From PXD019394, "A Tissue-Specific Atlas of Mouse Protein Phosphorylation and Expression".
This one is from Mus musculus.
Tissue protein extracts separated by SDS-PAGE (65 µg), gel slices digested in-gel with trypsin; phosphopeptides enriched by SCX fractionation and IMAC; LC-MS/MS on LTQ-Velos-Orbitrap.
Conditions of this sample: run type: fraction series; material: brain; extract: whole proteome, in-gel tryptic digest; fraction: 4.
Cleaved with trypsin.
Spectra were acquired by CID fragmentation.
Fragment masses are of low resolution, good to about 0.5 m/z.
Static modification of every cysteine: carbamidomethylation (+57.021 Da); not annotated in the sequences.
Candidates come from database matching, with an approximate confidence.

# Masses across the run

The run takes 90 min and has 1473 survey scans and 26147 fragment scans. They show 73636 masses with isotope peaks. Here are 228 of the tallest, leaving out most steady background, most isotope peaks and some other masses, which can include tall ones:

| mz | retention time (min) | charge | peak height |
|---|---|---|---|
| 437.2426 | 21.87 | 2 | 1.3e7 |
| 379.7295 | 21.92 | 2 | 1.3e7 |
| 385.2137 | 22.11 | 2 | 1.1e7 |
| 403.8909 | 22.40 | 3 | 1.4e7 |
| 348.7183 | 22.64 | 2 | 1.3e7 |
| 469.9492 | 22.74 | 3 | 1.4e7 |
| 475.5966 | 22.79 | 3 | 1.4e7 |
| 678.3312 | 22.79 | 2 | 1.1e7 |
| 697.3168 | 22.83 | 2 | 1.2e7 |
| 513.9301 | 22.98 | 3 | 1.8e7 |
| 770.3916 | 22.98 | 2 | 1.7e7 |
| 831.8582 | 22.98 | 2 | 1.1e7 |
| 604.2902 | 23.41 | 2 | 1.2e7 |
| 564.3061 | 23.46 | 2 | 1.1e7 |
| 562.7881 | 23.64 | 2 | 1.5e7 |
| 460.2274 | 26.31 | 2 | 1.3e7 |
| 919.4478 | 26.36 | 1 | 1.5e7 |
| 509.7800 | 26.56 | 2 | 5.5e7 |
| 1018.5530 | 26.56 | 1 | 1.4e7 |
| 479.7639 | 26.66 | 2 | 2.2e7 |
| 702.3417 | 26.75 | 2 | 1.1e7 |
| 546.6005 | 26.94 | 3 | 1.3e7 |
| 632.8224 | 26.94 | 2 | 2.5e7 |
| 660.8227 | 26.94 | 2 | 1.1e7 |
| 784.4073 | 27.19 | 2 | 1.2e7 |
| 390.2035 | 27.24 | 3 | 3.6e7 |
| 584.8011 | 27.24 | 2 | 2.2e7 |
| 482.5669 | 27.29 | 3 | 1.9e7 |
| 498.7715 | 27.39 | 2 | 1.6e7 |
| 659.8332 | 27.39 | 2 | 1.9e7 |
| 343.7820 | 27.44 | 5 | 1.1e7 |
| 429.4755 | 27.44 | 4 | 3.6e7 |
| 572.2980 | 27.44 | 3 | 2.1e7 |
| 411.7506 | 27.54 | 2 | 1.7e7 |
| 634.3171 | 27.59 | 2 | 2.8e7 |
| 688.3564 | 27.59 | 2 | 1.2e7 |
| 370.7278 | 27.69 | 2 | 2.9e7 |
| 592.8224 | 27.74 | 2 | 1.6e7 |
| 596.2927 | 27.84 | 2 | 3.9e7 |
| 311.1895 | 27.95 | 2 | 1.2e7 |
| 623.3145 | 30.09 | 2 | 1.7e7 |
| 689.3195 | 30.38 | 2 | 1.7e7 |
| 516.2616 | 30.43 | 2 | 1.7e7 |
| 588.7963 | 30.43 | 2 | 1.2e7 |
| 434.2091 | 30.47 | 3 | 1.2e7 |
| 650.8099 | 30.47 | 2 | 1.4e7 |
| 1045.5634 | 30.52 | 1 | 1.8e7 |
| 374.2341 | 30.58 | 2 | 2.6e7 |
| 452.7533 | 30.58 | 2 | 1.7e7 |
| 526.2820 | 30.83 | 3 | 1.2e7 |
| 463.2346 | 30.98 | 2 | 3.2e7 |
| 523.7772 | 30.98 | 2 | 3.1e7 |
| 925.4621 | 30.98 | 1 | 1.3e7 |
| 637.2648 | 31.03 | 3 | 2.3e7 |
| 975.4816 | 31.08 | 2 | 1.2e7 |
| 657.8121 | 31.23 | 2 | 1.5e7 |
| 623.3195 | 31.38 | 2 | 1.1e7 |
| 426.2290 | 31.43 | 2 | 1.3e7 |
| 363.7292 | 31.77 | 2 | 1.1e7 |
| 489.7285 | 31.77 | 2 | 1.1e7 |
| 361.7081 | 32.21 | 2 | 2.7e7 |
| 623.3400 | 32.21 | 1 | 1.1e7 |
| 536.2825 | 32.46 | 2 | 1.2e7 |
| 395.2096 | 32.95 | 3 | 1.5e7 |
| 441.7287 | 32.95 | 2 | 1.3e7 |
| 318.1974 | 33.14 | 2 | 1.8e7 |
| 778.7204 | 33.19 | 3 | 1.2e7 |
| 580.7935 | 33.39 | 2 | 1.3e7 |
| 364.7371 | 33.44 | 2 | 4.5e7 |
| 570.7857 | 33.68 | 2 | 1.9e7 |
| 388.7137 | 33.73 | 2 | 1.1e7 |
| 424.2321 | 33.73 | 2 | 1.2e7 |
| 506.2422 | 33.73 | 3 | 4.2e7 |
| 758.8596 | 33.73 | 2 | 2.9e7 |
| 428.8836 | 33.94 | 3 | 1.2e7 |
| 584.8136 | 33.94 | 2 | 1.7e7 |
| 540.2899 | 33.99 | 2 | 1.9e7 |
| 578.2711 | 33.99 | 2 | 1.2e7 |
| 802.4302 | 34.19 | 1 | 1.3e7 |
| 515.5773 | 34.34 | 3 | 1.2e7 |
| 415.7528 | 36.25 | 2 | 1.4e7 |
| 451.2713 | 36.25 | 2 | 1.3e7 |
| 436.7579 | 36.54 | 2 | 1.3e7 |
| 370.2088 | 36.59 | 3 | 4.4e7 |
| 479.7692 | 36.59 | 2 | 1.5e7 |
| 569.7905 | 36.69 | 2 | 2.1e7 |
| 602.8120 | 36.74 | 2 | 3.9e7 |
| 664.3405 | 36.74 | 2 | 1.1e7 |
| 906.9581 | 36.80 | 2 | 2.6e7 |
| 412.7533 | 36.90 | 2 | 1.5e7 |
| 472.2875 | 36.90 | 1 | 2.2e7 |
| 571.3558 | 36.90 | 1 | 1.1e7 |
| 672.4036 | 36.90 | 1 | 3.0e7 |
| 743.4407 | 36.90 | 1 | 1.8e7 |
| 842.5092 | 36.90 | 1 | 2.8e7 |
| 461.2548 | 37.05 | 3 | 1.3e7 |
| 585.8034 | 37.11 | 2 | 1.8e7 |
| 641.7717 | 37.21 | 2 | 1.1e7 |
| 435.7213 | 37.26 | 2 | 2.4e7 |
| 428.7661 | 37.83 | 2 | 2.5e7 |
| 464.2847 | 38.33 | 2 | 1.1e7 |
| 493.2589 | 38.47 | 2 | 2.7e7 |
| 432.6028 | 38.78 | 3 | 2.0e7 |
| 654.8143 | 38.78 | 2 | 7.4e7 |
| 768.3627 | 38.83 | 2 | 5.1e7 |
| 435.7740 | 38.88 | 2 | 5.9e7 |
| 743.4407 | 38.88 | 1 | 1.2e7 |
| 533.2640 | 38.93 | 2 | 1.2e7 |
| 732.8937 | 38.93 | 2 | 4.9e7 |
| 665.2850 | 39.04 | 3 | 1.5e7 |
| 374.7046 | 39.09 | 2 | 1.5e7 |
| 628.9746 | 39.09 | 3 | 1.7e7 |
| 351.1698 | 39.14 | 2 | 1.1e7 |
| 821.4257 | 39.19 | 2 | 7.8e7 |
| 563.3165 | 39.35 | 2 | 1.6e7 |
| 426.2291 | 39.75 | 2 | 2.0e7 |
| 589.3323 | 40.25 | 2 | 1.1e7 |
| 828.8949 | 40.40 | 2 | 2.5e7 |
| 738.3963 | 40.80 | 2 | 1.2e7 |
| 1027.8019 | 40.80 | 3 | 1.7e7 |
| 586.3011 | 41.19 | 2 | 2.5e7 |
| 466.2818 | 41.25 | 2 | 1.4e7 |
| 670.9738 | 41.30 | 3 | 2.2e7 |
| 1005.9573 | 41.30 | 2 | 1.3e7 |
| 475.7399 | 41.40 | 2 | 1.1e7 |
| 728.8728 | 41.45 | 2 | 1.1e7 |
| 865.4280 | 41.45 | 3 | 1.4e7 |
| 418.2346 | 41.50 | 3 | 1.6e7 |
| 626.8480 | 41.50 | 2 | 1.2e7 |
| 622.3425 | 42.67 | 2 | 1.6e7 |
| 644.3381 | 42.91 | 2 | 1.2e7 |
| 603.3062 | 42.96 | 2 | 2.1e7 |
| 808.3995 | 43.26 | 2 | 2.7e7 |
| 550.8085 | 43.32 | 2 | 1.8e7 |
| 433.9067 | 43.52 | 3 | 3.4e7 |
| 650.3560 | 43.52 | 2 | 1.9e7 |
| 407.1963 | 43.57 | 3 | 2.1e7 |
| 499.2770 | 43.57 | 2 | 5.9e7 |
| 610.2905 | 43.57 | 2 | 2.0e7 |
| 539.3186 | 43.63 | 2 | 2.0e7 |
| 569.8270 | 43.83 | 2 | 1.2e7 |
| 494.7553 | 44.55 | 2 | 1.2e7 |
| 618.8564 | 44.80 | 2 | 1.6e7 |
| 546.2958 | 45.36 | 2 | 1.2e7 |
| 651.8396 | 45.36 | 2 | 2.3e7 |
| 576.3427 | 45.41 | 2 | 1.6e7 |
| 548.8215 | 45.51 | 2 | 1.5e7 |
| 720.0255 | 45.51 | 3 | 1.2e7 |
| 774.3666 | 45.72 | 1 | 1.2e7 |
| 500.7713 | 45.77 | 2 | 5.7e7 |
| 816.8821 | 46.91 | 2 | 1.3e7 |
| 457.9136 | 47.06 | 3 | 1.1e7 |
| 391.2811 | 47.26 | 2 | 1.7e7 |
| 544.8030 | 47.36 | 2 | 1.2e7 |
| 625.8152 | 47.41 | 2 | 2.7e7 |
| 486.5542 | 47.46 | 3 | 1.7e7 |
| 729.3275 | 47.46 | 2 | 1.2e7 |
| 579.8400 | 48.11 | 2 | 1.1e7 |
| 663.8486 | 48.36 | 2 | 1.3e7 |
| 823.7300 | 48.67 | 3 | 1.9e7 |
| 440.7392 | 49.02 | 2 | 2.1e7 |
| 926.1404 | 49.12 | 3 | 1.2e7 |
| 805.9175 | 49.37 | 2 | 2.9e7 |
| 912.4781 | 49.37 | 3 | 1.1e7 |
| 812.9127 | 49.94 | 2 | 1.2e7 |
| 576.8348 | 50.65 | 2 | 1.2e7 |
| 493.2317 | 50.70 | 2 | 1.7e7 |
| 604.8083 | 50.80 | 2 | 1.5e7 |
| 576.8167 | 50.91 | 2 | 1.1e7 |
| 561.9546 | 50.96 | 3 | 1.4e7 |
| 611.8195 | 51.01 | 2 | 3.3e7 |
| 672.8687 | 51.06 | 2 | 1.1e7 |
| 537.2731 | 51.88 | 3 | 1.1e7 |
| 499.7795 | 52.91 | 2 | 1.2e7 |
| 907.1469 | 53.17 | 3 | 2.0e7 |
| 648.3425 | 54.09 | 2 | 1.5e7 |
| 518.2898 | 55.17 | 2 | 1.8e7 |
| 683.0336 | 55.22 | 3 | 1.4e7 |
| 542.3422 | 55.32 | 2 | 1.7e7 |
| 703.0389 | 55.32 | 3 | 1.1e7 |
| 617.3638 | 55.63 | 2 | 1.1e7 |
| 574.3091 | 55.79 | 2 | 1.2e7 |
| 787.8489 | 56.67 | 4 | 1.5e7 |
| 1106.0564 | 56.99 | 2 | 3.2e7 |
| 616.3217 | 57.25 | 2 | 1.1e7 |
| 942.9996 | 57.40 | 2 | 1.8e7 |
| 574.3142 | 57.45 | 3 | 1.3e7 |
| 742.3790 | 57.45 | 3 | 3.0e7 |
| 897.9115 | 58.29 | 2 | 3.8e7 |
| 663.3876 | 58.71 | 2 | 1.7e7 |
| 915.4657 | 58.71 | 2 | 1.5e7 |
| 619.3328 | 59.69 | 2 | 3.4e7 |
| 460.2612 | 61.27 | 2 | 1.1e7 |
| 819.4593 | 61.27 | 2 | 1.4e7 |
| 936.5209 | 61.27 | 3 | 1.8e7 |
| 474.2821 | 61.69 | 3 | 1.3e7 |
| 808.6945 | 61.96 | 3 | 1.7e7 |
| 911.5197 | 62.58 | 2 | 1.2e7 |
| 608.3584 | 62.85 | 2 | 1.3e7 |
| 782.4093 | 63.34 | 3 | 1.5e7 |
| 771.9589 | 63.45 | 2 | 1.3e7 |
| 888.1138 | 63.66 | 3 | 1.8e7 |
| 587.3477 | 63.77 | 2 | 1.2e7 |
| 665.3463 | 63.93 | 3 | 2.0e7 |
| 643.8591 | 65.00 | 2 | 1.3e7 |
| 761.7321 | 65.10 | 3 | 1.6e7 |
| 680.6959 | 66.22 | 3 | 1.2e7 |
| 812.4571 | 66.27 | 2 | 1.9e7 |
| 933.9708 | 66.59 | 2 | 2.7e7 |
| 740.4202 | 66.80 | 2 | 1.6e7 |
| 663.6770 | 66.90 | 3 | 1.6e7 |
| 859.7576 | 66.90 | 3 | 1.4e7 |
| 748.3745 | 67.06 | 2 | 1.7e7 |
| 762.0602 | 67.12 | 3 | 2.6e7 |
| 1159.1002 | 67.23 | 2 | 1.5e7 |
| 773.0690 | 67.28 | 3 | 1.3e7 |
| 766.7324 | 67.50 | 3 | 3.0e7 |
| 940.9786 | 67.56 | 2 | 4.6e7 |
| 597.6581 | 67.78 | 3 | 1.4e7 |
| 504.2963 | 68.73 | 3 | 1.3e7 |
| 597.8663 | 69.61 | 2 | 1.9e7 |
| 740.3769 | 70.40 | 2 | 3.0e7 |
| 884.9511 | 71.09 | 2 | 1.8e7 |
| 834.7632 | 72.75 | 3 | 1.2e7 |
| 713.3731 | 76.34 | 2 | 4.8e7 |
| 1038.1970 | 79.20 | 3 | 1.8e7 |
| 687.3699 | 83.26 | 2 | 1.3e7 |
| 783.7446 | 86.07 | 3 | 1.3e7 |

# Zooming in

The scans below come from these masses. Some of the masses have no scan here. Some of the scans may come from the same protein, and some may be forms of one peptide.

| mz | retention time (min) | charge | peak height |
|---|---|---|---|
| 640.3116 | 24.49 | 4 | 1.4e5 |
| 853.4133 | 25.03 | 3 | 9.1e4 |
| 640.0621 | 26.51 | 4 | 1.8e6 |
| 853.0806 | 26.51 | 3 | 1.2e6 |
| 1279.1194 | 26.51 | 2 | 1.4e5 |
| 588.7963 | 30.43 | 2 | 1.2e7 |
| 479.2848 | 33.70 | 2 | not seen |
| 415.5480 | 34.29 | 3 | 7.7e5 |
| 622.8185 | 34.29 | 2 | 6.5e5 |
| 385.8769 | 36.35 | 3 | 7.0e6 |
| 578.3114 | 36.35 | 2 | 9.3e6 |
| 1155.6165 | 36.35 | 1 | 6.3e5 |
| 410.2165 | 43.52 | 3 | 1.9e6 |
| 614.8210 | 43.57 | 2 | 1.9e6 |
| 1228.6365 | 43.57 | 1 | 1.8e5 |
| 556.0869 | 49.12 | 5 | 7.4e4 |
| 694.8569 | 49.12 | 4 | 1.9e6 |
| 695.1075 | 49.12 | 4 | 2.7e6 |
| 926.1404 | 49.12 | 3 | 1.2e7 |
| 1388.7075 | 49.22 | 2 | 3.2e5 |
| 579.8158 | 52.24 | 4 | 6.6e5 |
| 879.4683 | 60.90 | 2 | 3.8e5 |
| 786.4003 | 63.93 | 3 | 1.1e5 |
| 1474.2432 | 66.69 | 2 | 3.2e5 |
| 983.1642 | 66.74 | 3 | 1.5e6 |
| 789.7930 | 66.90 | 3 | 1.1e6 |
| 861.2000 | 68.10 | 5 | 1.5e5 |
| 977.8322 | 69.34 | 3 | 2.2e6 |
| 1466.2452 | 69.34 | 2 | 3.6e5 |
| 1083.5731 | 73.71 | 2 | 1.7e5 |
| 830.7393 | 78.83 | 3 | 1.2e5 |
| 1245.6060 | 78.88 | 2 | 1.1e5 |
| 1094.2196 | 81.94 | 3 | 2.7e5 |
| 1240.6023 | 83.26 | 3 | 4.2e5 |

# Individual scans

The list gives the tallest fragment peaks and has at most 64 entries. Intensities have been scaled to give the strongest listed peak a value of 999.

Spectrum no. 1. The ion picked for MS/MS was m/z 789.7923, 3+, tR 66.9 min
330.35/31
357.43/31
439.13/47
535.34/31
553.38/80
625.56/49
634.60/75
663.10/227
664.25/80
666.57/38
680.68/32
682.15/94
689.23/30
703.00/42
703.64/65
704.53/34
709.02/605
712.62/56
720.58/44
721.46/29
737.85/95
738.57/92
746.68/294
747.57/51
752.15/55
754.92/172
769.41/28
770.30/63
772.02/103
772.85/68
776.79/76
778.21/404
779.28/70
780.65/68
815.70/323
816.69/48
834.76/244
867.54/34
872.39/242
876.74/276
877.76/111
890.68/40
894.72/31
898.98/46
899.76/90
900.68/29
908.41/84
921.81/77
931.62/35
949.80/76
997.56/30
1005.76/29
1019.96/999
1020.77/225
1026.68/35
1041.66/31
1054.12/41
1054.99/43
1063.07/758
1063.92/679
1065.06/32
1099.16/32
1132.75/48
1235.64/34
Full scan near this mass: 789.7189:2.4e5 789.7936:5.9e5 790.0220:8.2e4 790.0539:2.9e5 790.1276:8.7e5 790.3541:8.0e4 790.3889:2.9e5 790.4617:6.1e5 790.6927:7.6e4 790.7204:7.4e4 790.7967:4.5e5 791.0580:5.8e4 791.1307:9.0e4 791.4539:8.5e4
Ranked matches:
1) NQSPVVLGPIKN(deam)QDPIIPVPLK 70%
2) NQSPVVLGPIKNQ(deam)DPIIPVPLK 25%
Peak assignments for the first candidate: [(330.35, "b3"), (357.43, "y3"), (553.38, "y5"), (666.57, "y6"), (682.15, "y12 2+"), (689.23, "b13 2+"), (720.58, "b7-H2O"), (738.57, "b7 or y13 2+"), (746.68, "b14 2+"), (778.21, "y14-H2O 2+"), (815.70, "y15 2+"), (872.39, "y16 2+"), (876.74, "y8"), (877.76, "y8 isotope"), (908.41, "b17 2+"), (921.81, "y17 2+"), (1005.76, "b10"), (1019.96, "y19 2+"), (1063.07, "y20 2+")]

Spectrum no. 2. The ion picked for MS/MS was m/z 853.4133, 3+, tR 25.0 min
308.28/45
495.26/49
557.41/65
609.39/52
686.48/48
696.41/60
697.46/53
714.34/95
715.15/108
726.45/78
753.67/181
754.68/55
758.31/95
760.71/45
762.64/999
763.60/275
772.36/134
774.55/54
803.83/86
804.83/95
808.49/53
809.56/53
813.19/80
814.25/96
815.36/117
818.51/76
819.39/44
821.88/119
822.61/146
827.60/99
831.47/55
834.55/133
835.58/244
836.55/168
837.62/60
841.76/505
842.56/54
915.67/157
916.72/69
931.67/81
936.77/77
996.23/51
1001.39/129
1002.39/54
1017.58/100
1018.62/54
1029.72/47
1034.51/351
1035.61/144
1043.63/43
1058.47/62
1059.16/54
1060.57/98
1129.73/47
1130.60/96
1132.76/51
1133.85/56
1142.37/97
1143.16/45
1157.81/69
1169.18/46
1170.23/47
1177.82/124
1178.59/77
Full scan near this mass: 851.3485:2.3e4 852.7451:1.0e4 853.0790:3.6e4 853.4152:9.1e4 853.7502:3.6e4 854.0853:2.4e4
Ranked matches:
1) NEGHEEKPLPPAQ(deam)SQTQEGGPAAGK 50%
2) N(deam)EGHEEKPLPPAQSQTQEGGPAAGK 35%
3) NEGHEEKPLPPAQSQTQEGGPAAGK via the M+1 peak 5%
Peak assignments for the first candidate: [(686.48, "y8"), (696.41, "b6"), (714.34, "y15 2+"), (715.15, "b13 2+"), (753.67, "y22 3+"), (758.31, "b14 2+"), (804.83, "b24 3+"), (814.25, "y9"), (822.61, "b15 2+"), (915.67, "y10"), (916.72, "y10 isotope"), (1001.39, "b18 2+"), (1017.58, "b9-NH3"), (1018.62, "b9-NH3 isotope"), (1034.51, "b9"), (1035.61, "b9 isotope"), (1043.63, "y11"), (1058.47, "b20 2+"), (1129.73, "y22 2+"), (1130.60, "y12"), (1142.37, "b22 2+")]

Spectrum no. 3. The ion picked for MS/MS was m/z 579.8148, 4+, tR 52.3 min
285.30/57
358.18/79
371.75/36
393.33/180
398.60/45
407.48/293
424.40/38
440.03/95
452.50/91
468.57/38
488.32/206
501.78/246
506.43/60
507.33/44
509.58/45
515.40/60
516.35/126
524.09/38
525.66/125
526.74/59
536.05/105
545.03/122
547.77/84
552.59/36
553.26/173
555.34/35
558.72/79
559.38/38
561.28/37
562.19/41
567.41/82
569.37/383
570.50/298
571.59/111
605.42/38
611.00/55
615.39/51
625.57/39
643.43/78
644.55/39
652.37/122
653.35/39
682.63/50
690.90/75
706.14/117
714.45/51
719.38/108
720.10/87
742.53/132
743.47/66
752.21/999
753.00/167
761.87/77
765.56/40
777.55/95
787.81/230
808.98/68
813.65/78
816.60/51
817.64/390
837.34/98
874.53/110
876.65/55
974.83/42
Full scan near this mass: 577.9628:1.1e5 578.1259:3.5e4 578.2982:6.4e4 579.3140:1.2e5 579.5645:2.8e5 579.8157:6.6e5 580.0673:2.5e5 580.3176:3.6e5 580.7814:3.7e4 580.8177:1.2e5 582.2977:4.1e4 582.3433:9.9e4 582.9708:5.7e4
Ranked matches:
1) GHDSVFVAPVKN(deam)QGPVIPEPVK via the M+1 peak 40%
2) GHDSVFVAPVKNQ(deam)GPVIPEPVK via the M+1 peak 10%
Peak assignments for the first candidate: [(407.48, "b8 2+"), (440.03, "y8 2+"), (501.78, "y14 3+"), (525.66, "y15 3+"), (569.37, "y5"), (643.43, "b6"), (644.55, "b6 isotope"), (719.38, "b14 2+"), (742.53, "b7"), (743.47, "b7 isotope"), (752.21, "y14 2+"), (787.81, "y15 2+"), (817.64, "b16 2+"), (837.34, "y16 2+")]

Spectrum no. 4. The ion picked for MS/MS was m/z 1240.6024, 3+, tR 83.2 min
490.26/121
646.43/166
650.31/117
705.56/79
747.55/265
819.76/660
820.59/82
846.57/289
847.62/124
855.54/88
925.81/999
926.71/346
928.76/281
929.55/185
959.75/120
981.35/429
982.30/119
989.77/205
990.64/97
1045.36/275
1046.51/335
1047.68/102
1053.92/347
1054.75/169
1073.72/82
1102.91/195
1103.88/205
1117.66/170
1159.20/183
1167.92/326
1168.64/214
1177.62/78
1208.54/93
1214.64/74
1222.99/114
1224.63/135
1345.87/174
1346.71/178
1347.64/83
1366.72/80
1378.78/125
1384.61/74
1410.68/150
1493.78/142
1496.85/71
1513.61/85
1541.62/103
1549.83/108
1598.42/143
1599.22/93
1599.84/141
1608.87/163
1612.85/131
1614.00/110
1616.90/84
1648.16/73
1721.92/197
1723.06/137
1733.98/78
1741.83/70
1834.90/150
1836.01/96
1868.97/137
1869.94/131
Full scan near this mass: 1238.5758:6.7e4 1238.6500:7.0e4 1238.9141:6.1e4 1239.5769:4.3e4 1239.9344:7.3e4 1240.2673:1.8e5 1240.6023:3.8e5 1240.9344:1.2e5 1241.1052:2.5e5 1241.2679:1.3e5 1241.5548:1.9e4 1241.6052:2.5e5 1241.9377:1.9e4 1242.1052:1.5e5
Ranked matches:
1) EFFVDDFEELLEVQQPDPN(deam)QPKPEGAQMLATR via the M+1 peak 60%
2) EFFVDDFEELLEVQQPDPNQ(deam)PKPEGAQMLATR via the M+1 peak 15%
3) EFFVDDFEELLEVQ(deam)QPDPNQPKPEGAQMLATR via the M+1 peak 10%
Peak assignments for the first candidate: [(819.76, "y15 2+"), (925.81, "y17 2+"), (989.77, "y26 3+ or y18 2+"), (1053.92, "y19 2+"), (1073.72, "y10"), (1103.88, "y20 2+"), (1159.20, "y21-H2O 2+"), (1167.92, "y21 2+"), (1224.63, "y22 2+"), (1345.87, "y24 2+"), (1366.72, "b11-H2O"), (1384.61, "b11"), (1410.68, "y25 2+"), (1513.61, "b12"), (1541.62, "y14 or y27 2+"), (1612.85, "b13"), (1614.00, "b13 isotope"), (1648.16, "y29 2+"), (1721.92, "y30 2+"), (1868.97, "b15"), (1869.94, "b15 isotope")]

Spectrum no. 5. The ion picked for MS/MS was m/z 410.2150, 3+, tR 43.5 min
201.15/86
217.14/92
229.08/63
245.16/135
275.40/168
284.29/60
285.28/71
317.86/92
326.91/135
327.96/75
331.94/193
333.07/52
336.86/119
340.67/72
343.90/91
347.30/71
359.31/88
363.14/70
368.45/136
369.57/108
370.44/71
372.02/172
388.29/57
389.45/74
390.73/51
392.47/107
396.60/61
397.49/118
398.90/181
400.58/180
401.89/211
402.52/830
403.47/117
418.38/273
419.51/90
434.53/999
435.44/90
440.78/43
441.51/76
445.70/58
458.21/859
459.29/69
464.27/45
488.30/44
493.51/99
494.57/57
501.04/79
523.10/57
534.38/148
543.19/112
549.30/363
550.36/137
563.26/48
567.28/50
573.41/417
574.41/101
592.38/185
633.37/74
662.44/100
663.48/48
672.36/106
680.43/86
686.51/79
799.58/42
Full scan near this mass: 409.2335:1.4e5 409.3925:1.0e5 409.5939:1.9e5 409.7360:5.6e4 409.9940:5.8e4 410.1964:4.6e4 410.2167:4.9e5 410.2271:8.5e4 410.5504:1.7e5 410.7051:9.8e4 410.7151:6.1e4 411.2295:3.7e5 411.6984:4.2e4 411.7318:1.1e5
Ranked matches:
1) DQHVSIMASLK 90%
Peak assignments: [(275.40, "y5 2+ or b5-H2O 2+"), (284.29, "b5 2+"), (331.94, "y6 2+ or b6-H2O 2+"), (340.67, "b6 2+"), (347.30, "y3"), (363.14, "b3-H2O"), (372.02, "y10 3+"), (418.38, "y4"), (419.51, "y4 isotope"), (493.51, "y9 2+"), (549.30, "y5"), (550.36, "y5 isotope"), (567.28, "b5"), (662.44, "y6"), (663.48, "y6 isotope"), (680.43, "b6")]

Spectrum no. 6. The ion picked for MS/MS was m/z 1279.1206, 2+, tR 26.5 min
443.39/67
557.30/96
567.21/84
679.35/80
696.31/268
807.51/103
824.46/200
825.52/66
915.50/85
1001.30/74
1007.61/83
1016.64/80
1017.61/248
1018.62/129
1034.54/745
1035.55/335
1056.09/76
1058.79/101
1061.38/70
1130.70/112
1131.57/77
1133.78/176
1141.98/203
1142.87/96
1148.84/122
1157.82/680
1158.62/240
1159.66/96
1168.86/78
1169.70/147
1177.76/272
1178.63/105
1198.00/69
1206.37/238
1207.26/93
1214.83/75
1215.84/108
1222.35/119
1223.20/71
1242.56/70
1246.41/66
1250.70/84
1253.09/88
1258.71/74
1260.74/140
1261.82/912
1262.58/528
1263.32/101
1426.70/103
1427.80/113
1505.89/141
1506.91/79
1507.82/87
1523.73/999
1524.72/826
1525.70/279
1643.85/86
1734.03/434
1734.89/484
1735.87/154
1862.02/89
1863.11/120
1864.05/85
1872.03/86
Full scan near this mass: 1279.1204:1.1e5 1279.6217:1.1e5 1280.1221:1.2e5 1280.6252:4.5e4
Ranked matches:
1) NEGHEEKPLPPAQSQTQEGGPAAGK 99%
Peak assignments: [(443.39, "y5"), (557.30, "y7"), (567.21, "b5"), (679.35, "b6-NH3"), (696.31, "b6"), (807.51, "b7-NH3"), (824.46, "b7"), (825.52, "b7 isotope"), (915.50, "y10"), (1001.30, "b18 2+"), (1016.64, "b9-H2O"), (1017.61, "b9-NH3"), (1018.62, "b9-NH3 isotope"), (1034.54, "b9"), (1035.55, "b9 isotope"), (1130.70, "y12"), (1148.84, "y23-H2O 2+"), (1157.82, "y23 2+"), (1177.76, "b23 2+"), (1206.37, "b24 2+"), (1222.35, "y24 2+"), (1258.71, "y13"), (1426.70, "y15"), (1427.80, "b13"), (1523.73, "y16"), (1524.72, "y16 isotope"), (1734.03, "y18"), (1734.89, "y18 isotope"), (1862.02, "y19"), (1863.11, "y19 isotope"), (1872.03, "b17")]

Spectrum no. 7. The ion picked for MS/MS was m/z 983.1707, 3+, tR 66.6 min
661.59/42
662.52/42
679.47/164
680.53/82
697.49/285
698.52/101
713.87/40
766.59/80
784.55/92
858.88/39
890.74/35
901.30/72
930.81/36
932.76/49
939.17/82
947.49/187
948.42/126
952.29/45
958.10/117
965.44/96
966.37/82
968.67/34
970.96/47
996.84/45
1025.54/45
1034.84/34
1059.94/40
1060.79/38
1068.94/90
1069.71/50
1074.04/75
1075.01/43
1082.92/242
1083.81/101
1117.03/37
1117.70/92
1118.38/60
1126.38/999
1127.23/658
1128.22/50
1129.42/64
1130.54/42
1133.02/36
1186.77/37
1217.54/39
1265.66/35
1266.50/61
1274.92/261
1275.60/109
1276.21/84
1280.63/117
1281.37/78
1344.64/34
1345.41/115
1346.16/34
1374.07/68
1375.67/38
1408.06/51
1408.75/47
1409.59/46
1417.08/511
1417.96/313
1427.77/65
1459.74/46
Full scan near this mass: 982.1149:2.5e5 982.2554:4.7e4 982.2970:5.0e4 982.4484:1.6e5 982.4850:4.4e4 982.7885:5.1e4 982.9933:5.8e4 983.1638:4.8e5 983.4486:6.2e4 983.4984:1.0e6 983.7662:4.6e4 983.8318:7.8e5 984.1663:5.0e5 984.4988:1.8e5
Ranked matches:
1) GTQLPTVSPSPPVM(ox)IPTVPHTEYIEGSP 90%
Peak assignments: [(679.47, "b7-H2O"), (680.53, "b7-H2O isotope"), (697.49, "b7"), (698.52, "b7 isotope"), (784.55, "b8"), (968.67, "b10"), (1082.92, "y20 2+"), (1126.38, "y21 2+"), (1129.42, "y10"), (1130.54, "y10 isotope"), (1274.92, "y24 2+"), (1280.63, "b24 2+"), (1344.64, "b25 2+"), (1417.08, "b27 2+")]

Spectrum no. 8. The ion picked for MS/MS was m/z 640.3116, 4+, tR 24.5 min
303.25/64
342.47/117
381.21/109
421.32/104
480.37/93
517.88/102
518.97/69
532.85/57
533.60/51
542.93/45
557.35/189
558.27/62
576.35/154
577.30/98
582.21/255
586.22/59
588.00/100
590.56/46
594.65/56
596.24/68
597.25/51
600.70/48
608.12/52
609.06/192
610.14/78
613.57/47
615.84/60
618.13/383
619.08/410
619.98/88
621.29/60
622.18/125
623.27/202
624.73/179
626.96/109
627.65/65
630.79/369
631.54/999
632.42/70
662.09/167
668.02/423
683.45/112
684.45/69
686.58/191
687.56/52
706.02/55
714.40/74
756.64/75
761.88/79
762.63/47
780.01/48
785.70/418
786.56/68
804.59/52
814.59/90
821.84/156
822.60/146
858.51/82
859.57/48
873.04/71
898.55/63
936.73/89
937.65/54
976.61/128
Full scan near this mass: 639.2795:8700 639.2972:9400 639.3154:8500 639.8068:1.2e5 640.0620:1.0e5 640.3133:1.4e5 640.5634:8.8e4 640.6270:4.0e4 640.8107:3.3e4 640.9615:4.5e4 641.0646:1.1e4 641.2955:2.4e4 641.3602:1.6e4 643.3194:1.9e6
Ranked matches:
1) NEGHEEKPLPPAQSQTQEGGPAAGK via the M+1 peak 70%
Peak assignments: [(517.88, "b9 2+"), (557.35, "y7"), (558.27, "y7 isotope"), (582.21, "b16 3+"), (668.02, "b18 3+"), (785.70, "b23 3+"), (814.59, "y9"), (821.84, "b15 2+"), (858.51, "y18-H2O 2+"), (936.73, "b17 2+")]

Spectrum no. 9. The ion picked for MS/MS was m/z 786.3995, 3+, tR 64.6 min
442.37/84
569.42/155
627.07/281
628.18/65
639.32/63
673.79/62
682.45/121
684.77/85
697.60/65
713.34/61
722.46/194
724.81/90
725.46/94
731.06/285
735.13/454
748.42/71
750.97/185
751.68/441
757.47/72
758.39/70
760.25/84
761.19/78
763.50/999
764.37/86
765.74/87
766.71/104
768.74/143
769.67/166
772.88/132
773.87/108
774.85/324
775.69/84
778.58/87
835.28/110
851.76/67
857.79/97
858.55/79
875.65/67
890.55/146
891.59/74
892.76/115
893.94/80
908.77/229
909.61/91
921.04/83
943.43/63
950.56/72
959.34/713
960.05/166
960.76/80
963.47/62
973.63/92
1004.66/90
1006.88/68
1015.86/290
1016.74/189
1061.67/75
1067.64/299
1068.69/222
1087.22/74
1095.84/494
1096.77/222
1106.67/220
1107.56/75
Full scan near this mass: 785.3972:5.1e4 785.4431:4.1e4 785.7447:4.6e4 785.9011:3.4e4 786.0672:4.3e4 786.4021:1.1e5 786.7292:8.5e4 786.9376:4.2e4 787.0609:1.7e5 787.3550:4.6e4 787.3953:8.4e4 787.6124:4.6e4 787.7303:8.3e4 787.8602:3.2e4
Ranked matches:
1) APCLTTMDTNGKPLYILTYGK 90%
Peak assignments: [(442.37, "b4"), (627.07, "y11 2+"), (750.97, "b14 2+"), (857.79, "y15 2+ or y7"), (890.55, "b8"), (891.59, "b8 isotope"), (963.47, "a9"), (1067.64, "y9"), (1068.69, "y9 isotope")]

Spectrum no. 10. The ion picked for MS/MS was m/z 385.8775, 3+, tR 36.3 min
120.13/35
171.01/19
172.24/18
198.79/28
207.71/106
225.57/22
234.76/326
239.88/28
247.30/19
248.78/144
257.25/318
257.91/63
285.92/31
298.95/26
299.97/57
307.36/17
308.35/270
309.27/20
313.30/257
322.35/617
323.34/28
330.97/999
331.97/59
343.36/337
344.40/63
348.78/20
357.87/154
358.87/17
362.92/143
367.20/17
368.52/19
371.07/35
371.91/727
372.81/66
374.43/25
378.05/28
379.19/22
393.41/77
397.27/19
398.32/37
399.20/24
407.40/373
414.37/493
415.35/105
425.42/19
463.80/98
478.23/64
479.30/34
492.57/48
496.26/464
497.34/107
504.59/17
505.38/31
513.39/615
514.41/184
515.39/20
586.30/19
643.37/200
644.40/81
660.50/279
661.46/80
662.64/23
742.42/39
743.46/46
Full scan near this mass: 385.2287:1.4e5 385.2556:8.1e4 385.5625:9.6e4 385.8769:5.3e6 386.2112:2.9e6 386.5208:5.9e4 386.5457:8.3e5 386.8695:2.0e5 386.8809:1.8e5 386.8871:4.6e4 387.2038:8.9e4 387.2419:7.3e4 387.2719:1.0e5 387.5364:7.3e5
Ranked matches:
1) GHDSVFVAPVK 99%
Peak assignments: [(120.13, "Imm-F"), (207.71, "y4 2+"), (248.78, "b5 2+"), (257.25, "y5 2+"), (313.30, "b6-H2O 2+"), (322.35, "b6 2+"), (330.97, "y6 2+"), (343.36, "y3"), (362.92, "b7-H2O 2+"), (371.91, "b7 2+"), (397.27, "b4"), (398.32, "b8-H2O 2+"), (407.40, "b8 2+"), (414.37, "y4"), (415.35, "y4 isotope"), (496.26, "b5"), (497.34, "b5 isotope"), (505.38, "b10 2+"), (513.39, "y5"), (514.41, "y5 isotope"), (643.37, "b6"), (644.40, "b6 isotope"), (660.50, "y6"), (661.46, "y6 isotope"), (742.42, "b7")]

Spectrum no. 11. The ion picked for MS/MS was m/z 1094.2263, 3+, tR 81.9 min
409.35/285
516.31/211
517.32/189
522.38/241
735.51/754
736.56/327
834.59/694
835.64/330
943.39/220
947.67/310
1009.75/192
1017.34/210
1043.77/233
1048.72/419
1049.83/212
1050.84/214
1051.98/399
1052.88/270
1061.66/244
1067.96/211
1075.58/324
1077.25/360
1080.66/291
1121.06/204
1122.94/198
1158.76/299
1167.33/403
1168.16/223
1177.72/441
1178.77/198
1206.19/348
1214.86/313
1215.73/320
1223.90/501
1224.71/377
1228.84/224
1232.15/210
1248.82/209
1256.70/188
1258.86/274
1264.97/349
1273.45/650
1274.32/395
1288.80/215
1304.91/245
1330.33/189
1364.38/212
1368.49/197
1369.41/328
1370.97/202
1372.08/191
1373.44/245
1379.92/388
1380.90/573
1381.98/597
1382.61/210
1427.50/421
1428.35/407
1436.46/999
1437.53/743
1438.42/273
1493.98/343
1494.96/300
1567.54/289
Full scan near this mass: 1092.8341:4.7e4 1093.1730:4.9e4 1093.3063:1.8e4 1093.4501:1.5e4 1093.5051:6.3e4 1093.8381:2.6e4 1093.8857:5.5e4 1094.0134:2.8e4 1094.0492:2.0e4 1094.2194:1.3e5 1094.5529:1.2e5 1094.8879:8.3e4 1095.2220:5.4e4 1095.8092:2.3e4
Ranked matches:
1) IALLTHCQALTQACGYTEAETIVNVLDFK via the M+1 peak 85%
Peak assignments: [(409.35, "y3"), (522.38, "y4"), (735.51, "y6"), (736.56, "y6 isotope"), (834.59, "y7"), (835.64, "y7 isotope"), (943.39, "b17-H2O 2+ or b17-NH3 2+"), (947.67, "y8"), (1048.72, "y9"), (1049.83, "y9 isotope"), (1051.98, "b19 2+"), (1167.33, "b21 2+"), (1177.72, "y10"), (1178.77, "y10 isotope"), (1214.86, "b22-H2O 2+"), (1223.90, "b22 2+"), (1248.82, "y11"), (1273.45, "b23 2+"), (1330.33, "b24 2+"), (1370.97, "b25-H2O 2+"), (1379.92, "b25 2+"), (1436.46, "b26 2+"), (1493.98, "b27 2+"), (1567.54, "b28 2+")]

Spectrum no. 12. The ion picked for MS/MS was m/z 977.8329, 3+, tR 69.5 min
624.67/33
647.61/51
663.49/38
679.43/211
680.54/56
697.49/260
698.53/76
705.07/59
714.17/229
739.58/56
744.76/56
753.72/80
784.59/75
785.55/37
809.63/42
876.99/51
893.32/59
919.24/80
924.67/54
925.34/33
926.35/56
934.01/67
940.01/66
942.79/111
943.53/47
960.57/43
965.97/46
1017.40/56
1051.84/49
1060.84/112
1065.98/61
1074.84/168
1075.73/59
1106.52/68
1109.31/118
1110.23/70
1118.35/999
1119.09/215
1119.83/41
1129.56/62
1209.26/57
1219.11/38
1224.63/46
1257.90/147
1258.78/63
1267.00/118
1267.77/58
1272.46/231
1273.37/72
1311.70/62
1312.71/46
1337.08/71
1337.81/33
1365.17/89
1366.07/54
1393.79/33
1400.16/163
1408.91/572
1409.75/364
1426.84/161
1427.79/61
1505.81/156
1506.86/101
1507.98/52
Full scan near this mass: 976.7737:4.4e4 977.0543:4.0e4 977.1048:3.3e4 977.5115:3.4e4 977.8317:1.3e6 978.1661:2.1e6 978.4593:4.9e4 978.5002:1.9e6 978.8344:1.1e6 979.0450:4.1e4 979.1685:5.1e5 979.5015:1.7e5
Compared with scan 7, this peptide measures about 16.01 Da lighter. The peaks in common include that scan's b7, b8 and y10. Moved by the same mass, divided by the ion's charge: that scan's b24 2+ to 1272.46, b27 2+ to 1408.91, y20 2+ to 1074.84, y21 2+ to 1118.35, y24 2+ to 1267.00.
Ranked matches:
1) GTQLPTVSPSPPVMIPTVPHTEYIEGSP 90%
Peak assignments: [(679.43, "b7-H2O"), (697.49, "b7"), (698.53, "b7 isotope"), (714.17, "y13 2+"), (784.59, "b8"), (785.55, "b8 isotope"), (1060.84, "b21-H2O 2+"), (1074.84, "y20 2+"), (1109.31, "y21-H2O 2+"), (1118.35, "y21 2+"), (1129.56, "y10"), (1257.90, "y24-H2O 2+"), (1267.00, "y24 2+"), (1272.46, "b24 2+"), (1311.70, "y12-H2O"), (1312.71, "y12-H2O isotope"), (1365.17, "b26 2+"), (1400.16, "b27-H2O 2+ or b27-NH3 2+"), (1408.91, "b27 2+"), (1426.84, "y13"), (1427.79, "y13 isotope"), (1505.81, "b15"), (1506.86, "b15 isotope")]

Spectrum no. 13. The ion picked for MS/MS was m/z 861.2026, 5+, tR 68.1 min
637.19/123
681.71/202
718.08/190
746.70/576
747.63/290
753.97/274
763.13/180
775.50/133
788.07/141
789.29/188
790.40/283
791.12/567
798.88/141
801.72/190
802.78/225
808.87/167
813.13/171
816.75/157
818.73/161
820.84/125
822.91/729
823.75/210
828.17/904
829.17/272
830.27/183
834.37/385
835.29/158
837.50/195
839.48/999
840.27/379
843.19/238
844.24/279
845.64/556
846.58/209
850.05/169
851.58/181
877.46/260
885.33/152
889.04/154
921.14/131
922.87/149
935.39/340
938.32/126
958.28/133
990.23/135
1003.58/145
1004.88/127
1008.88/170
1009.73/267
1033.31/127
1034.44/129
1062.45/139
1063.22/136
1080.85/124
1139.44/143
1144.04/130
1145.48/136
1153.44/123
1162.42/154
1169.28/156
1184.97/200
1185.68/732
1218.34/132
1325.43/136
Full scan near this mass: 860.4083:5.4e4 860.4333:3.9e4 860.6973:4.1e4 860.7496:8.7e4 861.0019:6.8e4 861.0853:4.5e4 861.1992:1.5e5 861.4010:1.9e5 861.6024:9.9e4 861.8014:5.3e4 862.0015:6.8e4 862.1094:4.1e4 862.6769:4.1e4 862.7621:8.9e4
Ranked matches:
1) GPLGDSHLGEIWVHSAHNASGYFTIYGDESLQSDHFN(deam)SR 30%
2) GPLGDSHLGEIWVHSAHNASGYFTIYGDESLQSDHFNSR via the M+1 peak 30%
3) GPLGDSHLGEIWVHSAHNASGYFTIYGDESLQ(deam)SDHFNSR 15%
4) GPLGDSHLGEIWVHSAHN(deam)ASGYFTIYGDESLQSDHFNSR 5%
Peak assignments for the first candidate: [(746.70, "y19 3+ or y13 2+"), (834.37, "b9"), (835.29, "b9 isotope"), (845.64, "b24 3+"), (990.23, "b19 2+"), (1162.42, "y20 2+")]

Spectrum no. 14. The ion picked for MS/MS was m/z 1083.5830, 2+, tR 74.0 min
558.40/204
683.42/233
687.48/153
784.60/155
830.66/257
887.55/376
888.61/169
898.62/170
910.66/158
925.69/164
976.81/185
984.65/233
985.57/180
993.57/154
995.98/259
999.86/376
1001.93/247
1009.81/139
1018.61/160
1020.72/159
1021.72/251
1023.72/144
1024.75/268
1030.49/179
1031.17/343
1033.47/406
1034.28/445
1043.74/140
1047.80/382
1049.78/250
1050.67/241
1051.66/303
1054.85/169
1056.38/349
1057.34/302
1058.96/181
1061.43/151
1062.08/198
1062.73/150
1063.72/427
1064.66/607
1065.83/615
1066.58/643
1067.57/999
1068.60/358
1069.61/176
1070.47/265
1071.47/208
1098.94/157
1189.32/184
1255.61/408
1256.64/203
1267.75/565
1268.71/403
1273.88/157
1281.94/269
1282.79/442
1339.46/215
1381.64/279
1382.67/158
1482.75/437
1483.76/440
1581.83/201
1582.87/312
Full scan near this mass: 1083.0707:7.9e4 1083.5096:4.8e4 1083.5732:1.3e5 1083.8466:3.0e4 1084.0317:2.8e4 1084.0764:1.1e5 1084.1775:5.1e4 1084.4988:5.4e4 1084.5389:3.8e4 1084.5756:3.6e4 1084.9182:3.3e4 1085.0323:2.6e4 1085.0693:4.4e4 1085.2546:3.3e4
Ranked matches:
1) GEQLGVVTNWPPSLEAALQR via the M+1 peak 90%
Peak assignments: [(558.40, "y5"), (683.42, "b7"), (687.48, "y6"), (784.60, "b8"), (887.55, "y8"), (888.61, "y8 isotope"), (898.62, "b9"), (984.65, "y9"), (985.57, "y9 isotope"), (1054.85, "y19 2+"), (1066.58, "b10-H2O"), (1267.75, "y11"), (1268.71, "y11 isotope"), (1381.64, "y12"), (1382.67, "y12 isotope"), (1482.75, "y13"), (1483.76, "y13 isotope"), (1581.83, "y14")]

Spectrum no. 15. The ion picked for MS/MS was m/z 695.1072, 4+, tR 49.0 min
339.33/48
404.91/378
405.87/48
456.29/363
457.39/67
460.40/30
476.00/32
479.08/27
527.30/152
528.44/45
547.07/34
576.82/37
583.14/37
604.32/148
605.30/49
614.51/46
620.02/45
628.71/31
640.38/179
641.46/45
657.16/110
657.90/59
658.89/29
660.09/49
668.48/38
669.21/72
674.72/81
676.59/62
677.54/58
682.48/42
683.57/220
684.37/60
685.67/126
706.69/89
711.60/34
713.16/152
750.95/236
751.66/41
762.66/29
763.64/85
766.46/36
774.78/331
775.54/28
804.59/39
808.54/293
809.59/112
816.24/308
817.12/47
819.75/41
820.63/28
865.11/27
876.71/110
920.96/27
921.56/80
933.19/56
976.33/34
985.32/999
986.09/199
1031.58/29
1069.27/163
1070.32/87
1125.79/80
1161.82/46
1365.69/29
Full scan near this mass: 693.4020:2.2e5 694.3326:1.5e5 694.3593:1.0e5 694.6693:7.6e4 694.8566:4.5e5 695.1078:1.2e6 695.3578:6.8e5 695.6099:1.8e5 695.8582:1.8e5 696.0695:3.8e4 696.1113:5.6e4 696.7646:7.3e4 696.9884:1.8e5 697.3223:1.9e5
Ranked matches:
1) YSEATEHPGAPPQPPAPLQPALAPPSR via the M+1 peak 70%
2) YSEATEHPGAPPQ(deam)PPAPLQPALAPPSR 10%
Peak assignments for the first candidate: [(404.91, "y8 2+"), (456.29, "y4"), (457.39, "y4 isotope"), (527.30, "y5"), (528.44, "y5 isotope"), (640.38, "y6"), (641.46, "y6 isotope"), (657.90, "y13 2+"), (674.72, "b13-H2O 2+ or b13-NH3 2+"), (683.57, "b13 2+"), (706.69, "y14 2+"), (711.60, "y7"), (808.54, "y8"), (809.59, "y8 isotope"), (816.24, "b16 2+"), (920.96, "b18 2+"), (985.32, "b19 2+"), (1031.58, "y10-H2O"), (1069.27, "b21 2+"), (1125.79, "b22 2+"), (1365.69, "b13")]

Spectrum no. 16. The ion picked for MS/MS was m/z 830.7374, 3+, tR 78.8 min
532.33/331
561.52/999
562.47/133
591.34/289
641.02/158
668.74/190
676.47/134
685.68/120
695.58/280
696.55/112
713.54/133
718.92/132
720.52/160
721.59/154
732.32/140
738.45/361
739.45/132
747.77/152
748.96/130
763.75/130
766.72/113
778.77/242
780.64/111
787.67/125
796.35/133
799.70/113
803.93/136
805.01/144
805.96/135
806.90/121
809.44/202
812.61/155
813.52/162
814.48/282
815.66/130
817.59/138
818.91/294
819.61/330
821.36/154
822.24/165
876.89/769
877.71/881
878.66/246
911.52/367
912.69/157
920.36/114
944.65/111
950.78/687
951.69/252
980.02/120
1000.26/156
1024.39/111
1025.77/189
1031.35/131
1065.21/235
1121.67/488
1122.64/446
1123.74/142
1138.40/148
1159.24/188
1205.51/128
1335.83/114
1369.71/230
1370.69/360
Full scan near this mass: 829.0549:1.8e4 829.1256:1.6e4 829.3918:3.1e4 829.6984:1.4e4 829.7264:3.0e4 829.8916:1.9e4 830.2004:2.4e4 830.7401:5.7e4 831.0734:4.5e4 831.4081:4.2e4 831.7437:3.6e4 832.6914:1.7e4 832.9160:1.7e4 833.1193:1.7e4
Ranked matches:
1) NTFEVFPMTSSGAPISEYPFIR 90%
Peak assignments: [(532.33, "y4"), (561.52, "y9 2+"), (591.34, "b5"), (641.02, "b12-H2O 2+"), (676.47, "b13-H2O 2+"), (695.58, "y5"), (696.55, "y5 isotope"), (738.45, "b6"), (739.45, "b6 isotope"), (819.61, "y15-H2O 2+"), (876.89, "y16 2+"), (911.52, "y7"), (912.69, "y7 isotope"), (950.78, "y17 2+"), (980.02, "b18 2+"), (1000.26, "y18 2+"), (1121.67, "y9"), (1138.40, "y20 2+"), (1369.71, "b13")]

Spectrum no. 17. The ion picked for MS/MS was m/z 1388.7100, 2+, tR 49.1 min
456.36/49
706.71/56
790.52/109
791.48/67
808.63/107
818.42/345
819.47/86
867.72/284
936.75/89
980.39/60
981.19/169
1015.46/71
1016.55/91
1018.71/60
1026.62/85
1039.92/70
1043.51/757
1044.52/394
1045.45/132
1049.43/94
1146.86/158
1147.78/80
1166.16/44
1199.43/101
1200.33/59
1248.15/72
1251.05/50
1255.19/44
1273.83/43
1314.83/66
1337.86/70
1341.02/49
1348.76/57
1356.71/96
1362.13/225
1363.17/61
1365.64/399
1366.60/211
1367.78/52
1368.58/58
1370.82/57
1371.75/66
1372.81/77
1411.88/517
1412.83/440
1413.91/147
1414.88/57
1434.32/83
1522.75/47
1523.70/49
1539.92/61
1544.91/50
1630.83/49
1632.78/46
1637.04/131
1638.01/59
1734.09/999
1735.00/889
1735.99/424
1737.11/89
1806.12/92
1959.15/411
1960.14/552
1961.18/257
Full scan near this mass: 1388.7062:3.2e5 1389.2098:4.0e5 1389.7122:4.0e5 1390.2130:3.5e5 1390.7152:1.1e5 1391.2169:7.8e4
Ranked matches:
1) YSEATEHPGAPPQPPAPLQPALAPPSR 90%
Peak assignments: [(456.36, "y4"), (706.71, "y14 2+"), (790.52, "y8-H2O"), (808.63, "y8"), (818.42, "b7"), (819.47, "b7 isotope"), (867.72, "y17 2+"), (936.75, "y9"), (980.39, "y20 2+"), (1015.46, "a10"), (1043.51, "b10"), (1044.52, "b10 isotope"), (1146.86, "y11"), (1147.78, "y11 isotope"), (1199.43, "y24 2+"), (1314.83, "y13"), (1348.76, "b13-NH3"), (1365.64, "b13"), (1366.60, "b13 isotope"), (1411.88, "y14"), (1412.83, "y14 isotope"), (1539.92, "y15"), (1630.83, "b16"), (1637.04, "y16"), (1638.01, "y16 isotope"), (1734.09, "y17"), (1735.00, "y17 isotope"), (1959.15, "y20"), (1960.14, "y20 isotope")]

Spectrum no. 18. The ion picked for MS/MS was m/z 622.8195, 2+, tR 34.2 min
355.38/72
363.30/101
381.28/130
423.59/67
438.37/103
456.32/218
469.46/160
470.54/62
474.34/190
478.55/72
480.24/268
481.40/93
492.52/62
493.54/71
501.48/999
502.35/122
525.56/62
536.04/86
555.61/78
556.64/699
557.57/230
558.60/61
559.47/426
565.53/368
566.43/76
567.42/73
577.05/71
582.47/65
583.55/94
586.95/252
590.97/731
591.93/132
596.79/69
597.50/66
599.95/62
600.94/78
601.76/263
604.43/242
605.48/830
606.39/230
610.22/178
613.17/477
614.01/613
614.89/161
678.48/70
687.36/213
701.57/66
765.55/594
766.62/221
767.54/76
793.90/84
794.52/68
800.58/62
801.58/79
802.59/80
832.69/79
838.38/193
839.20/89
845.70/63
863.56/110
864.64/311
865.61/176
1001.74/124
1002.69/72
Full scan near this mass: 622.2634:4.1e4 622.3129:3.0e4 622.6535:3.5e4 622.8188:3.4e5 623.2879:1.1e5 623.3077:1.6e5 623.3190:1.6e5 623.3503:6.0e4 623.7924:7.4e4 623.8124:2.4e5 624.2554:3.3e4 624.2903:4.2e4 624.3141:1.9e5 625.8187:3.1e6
Compared with scan 5, the neutral mass is about 16.00 Da heavier. Shifted by that mass, divided by the ion's charge: that scan's y5 to 565.53, y6 to 678.48, y9 2+ to 501.48.
Ranked matches:
1) DQHVSIM(ox)ASLK 98%
Peak assignments: [(363.30, "b3-H2O"), (381.28, "b3"), (480.24, "b4"), (481.40, "b4 isotope"), (501.48, "y9 2+"), (565.53, "y5"), (566.43, "y5 isotope"), (614.01, "prec-H2O 2+"), (678.48, "y6"), (765.55, "y7"), (766.62, "y7 isotope"), (864.64, "y8"), (865.61, "y8 isotope"), (1001.74, "y9"), (1002.69, "y9 isotope")]

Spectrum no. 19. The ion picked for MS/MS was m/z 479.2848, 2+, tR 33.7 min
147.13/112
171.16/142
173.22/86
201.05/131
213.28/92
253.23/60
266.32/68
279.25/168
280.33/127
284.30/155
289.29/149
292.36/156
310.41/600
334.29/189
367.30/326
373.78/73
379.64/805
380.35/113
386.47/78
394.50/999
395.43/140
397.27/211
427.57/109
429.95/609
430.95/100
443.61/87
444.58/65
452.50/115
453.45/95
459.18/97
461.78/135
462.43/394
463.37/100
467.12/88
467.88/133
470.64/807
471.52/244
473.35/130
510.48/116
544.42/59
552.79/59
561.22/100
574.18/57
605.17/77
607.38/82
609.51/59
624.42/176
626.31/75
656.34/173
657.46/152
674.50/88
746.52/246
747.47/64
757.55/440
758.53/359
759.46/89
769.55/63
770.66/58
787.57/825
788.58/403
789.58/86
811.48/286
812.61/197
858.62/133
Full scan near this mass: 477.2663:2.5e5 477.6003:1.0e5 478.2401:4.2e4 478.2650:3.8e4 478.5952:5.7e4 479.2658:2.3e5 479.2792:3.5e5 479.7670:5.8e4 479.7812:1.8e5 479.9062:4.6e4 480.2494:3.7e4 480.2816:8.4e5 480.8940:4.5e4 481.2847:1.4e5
Ranked matches:
1) VAYNILHK 90%
Peak assignments: [(147.13, "y1"), (171.16, "b2"), (266.32, "y2-H2O"), (284.30, "y2"), (334.29, "b3"), (394.50, "y6 2+"), (397.27, "y3"), (429.95, "y7 2+"), (470.64, "prec-H2O 2+"), (510.48, "y4"), (544.42, "b5-NH3"), (561.22, "b5"), (607.38, "y5-NH3"), (624.42, "y5"), (656.34, "b6-H2O"), (674.50, "b6"), (769.55, "y6-H2O"), (787.57, "y6"), (788.58, "y6 isotope"), (811.48, "b7"), (858.62, "y7")]

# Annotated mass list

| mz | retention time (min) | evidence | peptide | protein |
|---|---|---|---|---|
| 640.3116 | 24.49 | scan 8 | NEGHEEKPLPPAQSQTQEGGPAAGK via the M+1 peak (uncertain) | Map6, if the peptide is right |
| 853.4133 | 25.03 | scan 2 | NEGHEEKPLPPAQ(deam)SQTQEGGPAAGK (modification uncertain) | Map6 |
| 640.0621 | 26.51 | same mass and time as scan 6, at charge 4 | NEGHEEKPLPPAQSQTQEGGPAAGK | Map6 |
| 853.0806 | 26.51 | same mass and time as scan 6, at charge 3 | NEGHEEKPLPPAQSQTQEGGPAAGK | Map6 |
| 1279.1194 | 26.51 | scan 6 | NEGHEEKPLPPAQSQTQEGGPAAGK | Map6 |
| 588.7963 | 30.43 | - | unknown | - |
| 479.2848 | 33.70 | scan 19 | VAYNILHK | Dip2c |
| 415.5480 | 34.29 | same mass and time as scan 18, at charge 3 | DQHVSIM(ox)ASLK | Map6 |
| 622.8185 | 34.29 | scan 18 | DQHVSIM(ox)ASLK | Map6 |
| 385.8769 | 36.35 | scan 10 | GHDSVFVAPVK | Map6 |
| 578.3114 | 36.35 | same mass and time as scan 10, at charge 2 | GHDSVFVAPVK | Map6 |
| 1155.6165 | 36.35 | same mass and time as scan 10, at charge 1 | GHDSVFVAPVK | Map6 |
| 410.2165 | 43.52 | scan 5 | DQHVSIMASLK | Map6 |
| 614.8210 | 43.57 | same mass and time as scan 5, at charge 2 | DQHVSIMASLK | Map6 |
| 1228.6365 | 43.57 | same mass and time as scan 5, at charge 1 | DQHVSIMASLK | Map6 |
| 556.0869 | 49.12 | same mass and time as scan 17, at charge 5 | YSEATEHPGAPPQPPAPLQPALAPPSR | Map6 |
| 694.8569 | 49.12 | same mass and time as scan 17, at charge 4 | YSEATEHPGAPPQPPAPLQPALAPPSR | Map6 |
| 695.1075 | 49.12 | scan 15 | YSEATEHPGAPPQPPAPLQPALAPPSR via the M+1 peak (uncertain) | Map6, if the peptide is right |
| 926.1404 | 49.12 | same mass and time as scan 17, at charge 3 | YSEATEHPGAPPQPPAPLQPALAPPSR | Map6 |
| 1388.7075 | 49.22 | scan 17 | YSEATEHPGAPPQPPAPLQPALAPPSR | Map6 |
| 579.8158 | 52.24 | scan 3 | GHDSVFVAPVKN(deam)QGPVIPEPVK via the M+1 peak (only a guess) | Map6, if the peptide is right |
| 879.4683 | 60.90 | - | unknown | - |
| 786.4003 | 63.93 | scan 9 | APCLTTMDTNGKPLYILTYGK | Dip2c |
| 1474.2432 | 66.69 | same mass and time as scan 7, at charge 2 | GTQLPTVSPSPPVM(ox)IPTVPHTEYIEGSP | Map6 |
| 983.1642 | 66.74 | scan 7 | GTQLPTVSPSPPVM(ox)IPTVPHTEYIEGSP | Map6 |
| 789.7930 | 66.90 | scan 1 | NQSPVVLGPIKN(deam)QDPIIPVPLK (site uncertain) | Map6 |
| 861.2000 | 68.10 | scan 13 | GPLGDSHLGEIWVHSAHNASGYFTIYGDESLQSDHFN(deam)SR (uncertain) | Dip2c |
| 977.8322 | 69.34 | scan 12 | GTQLPTVSPSPPVMIPTVPHTEYIEGSP | Map6 |
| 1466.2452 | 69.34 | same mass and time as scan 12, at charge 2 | GTQLPTVSPSPPVMIPTVPHTEYIEGSP | Map6 |
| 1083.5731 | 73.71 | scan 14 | GEQLGVVTNWPPSLEAALQR via the M+1 peak | Dip2c |
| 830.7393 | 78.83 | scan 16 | NTFEVFPMTSSGAPISEYPFIR | Dip2c |
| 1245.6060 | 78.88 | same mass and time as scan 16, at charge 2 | NTFEVFPMTSSGAPISEYPFIR | Dip2c |
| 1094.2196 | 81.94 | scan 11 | IALLTHCQALTQACGYTEAETIVNVLDFK via the M+1 peak | Dip2c |
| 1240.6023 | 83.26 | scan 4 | EFFVDDFEELLEVQQPDPN(deam)QPKPEGAQMLATR via the M+1 peak (uncertain) | Dip2c |

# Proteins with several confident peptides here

- Scans 1, 2, 5, 6, 7, 10, 12, 17 and 18: 6 peptides of Microtubule-associated protein 6 (Map6, Q7TSJ2). These scans cover residues 33-59, 248-272, 740-750, 786-796, 830-851 and 879-906 of its 906 residues. Scans 3, 8 and 15 may belong here too.
- Scans 4, 9, 11, 13, 14, 16 and 19: 7 peptides of Disco interacting protein 2 homolog C (Dip2c, E9PWR4). These scans cover residues 275-326, 334-354, 362-369, 515-543, 754-775 and 1365-1403 of its 1557 residues.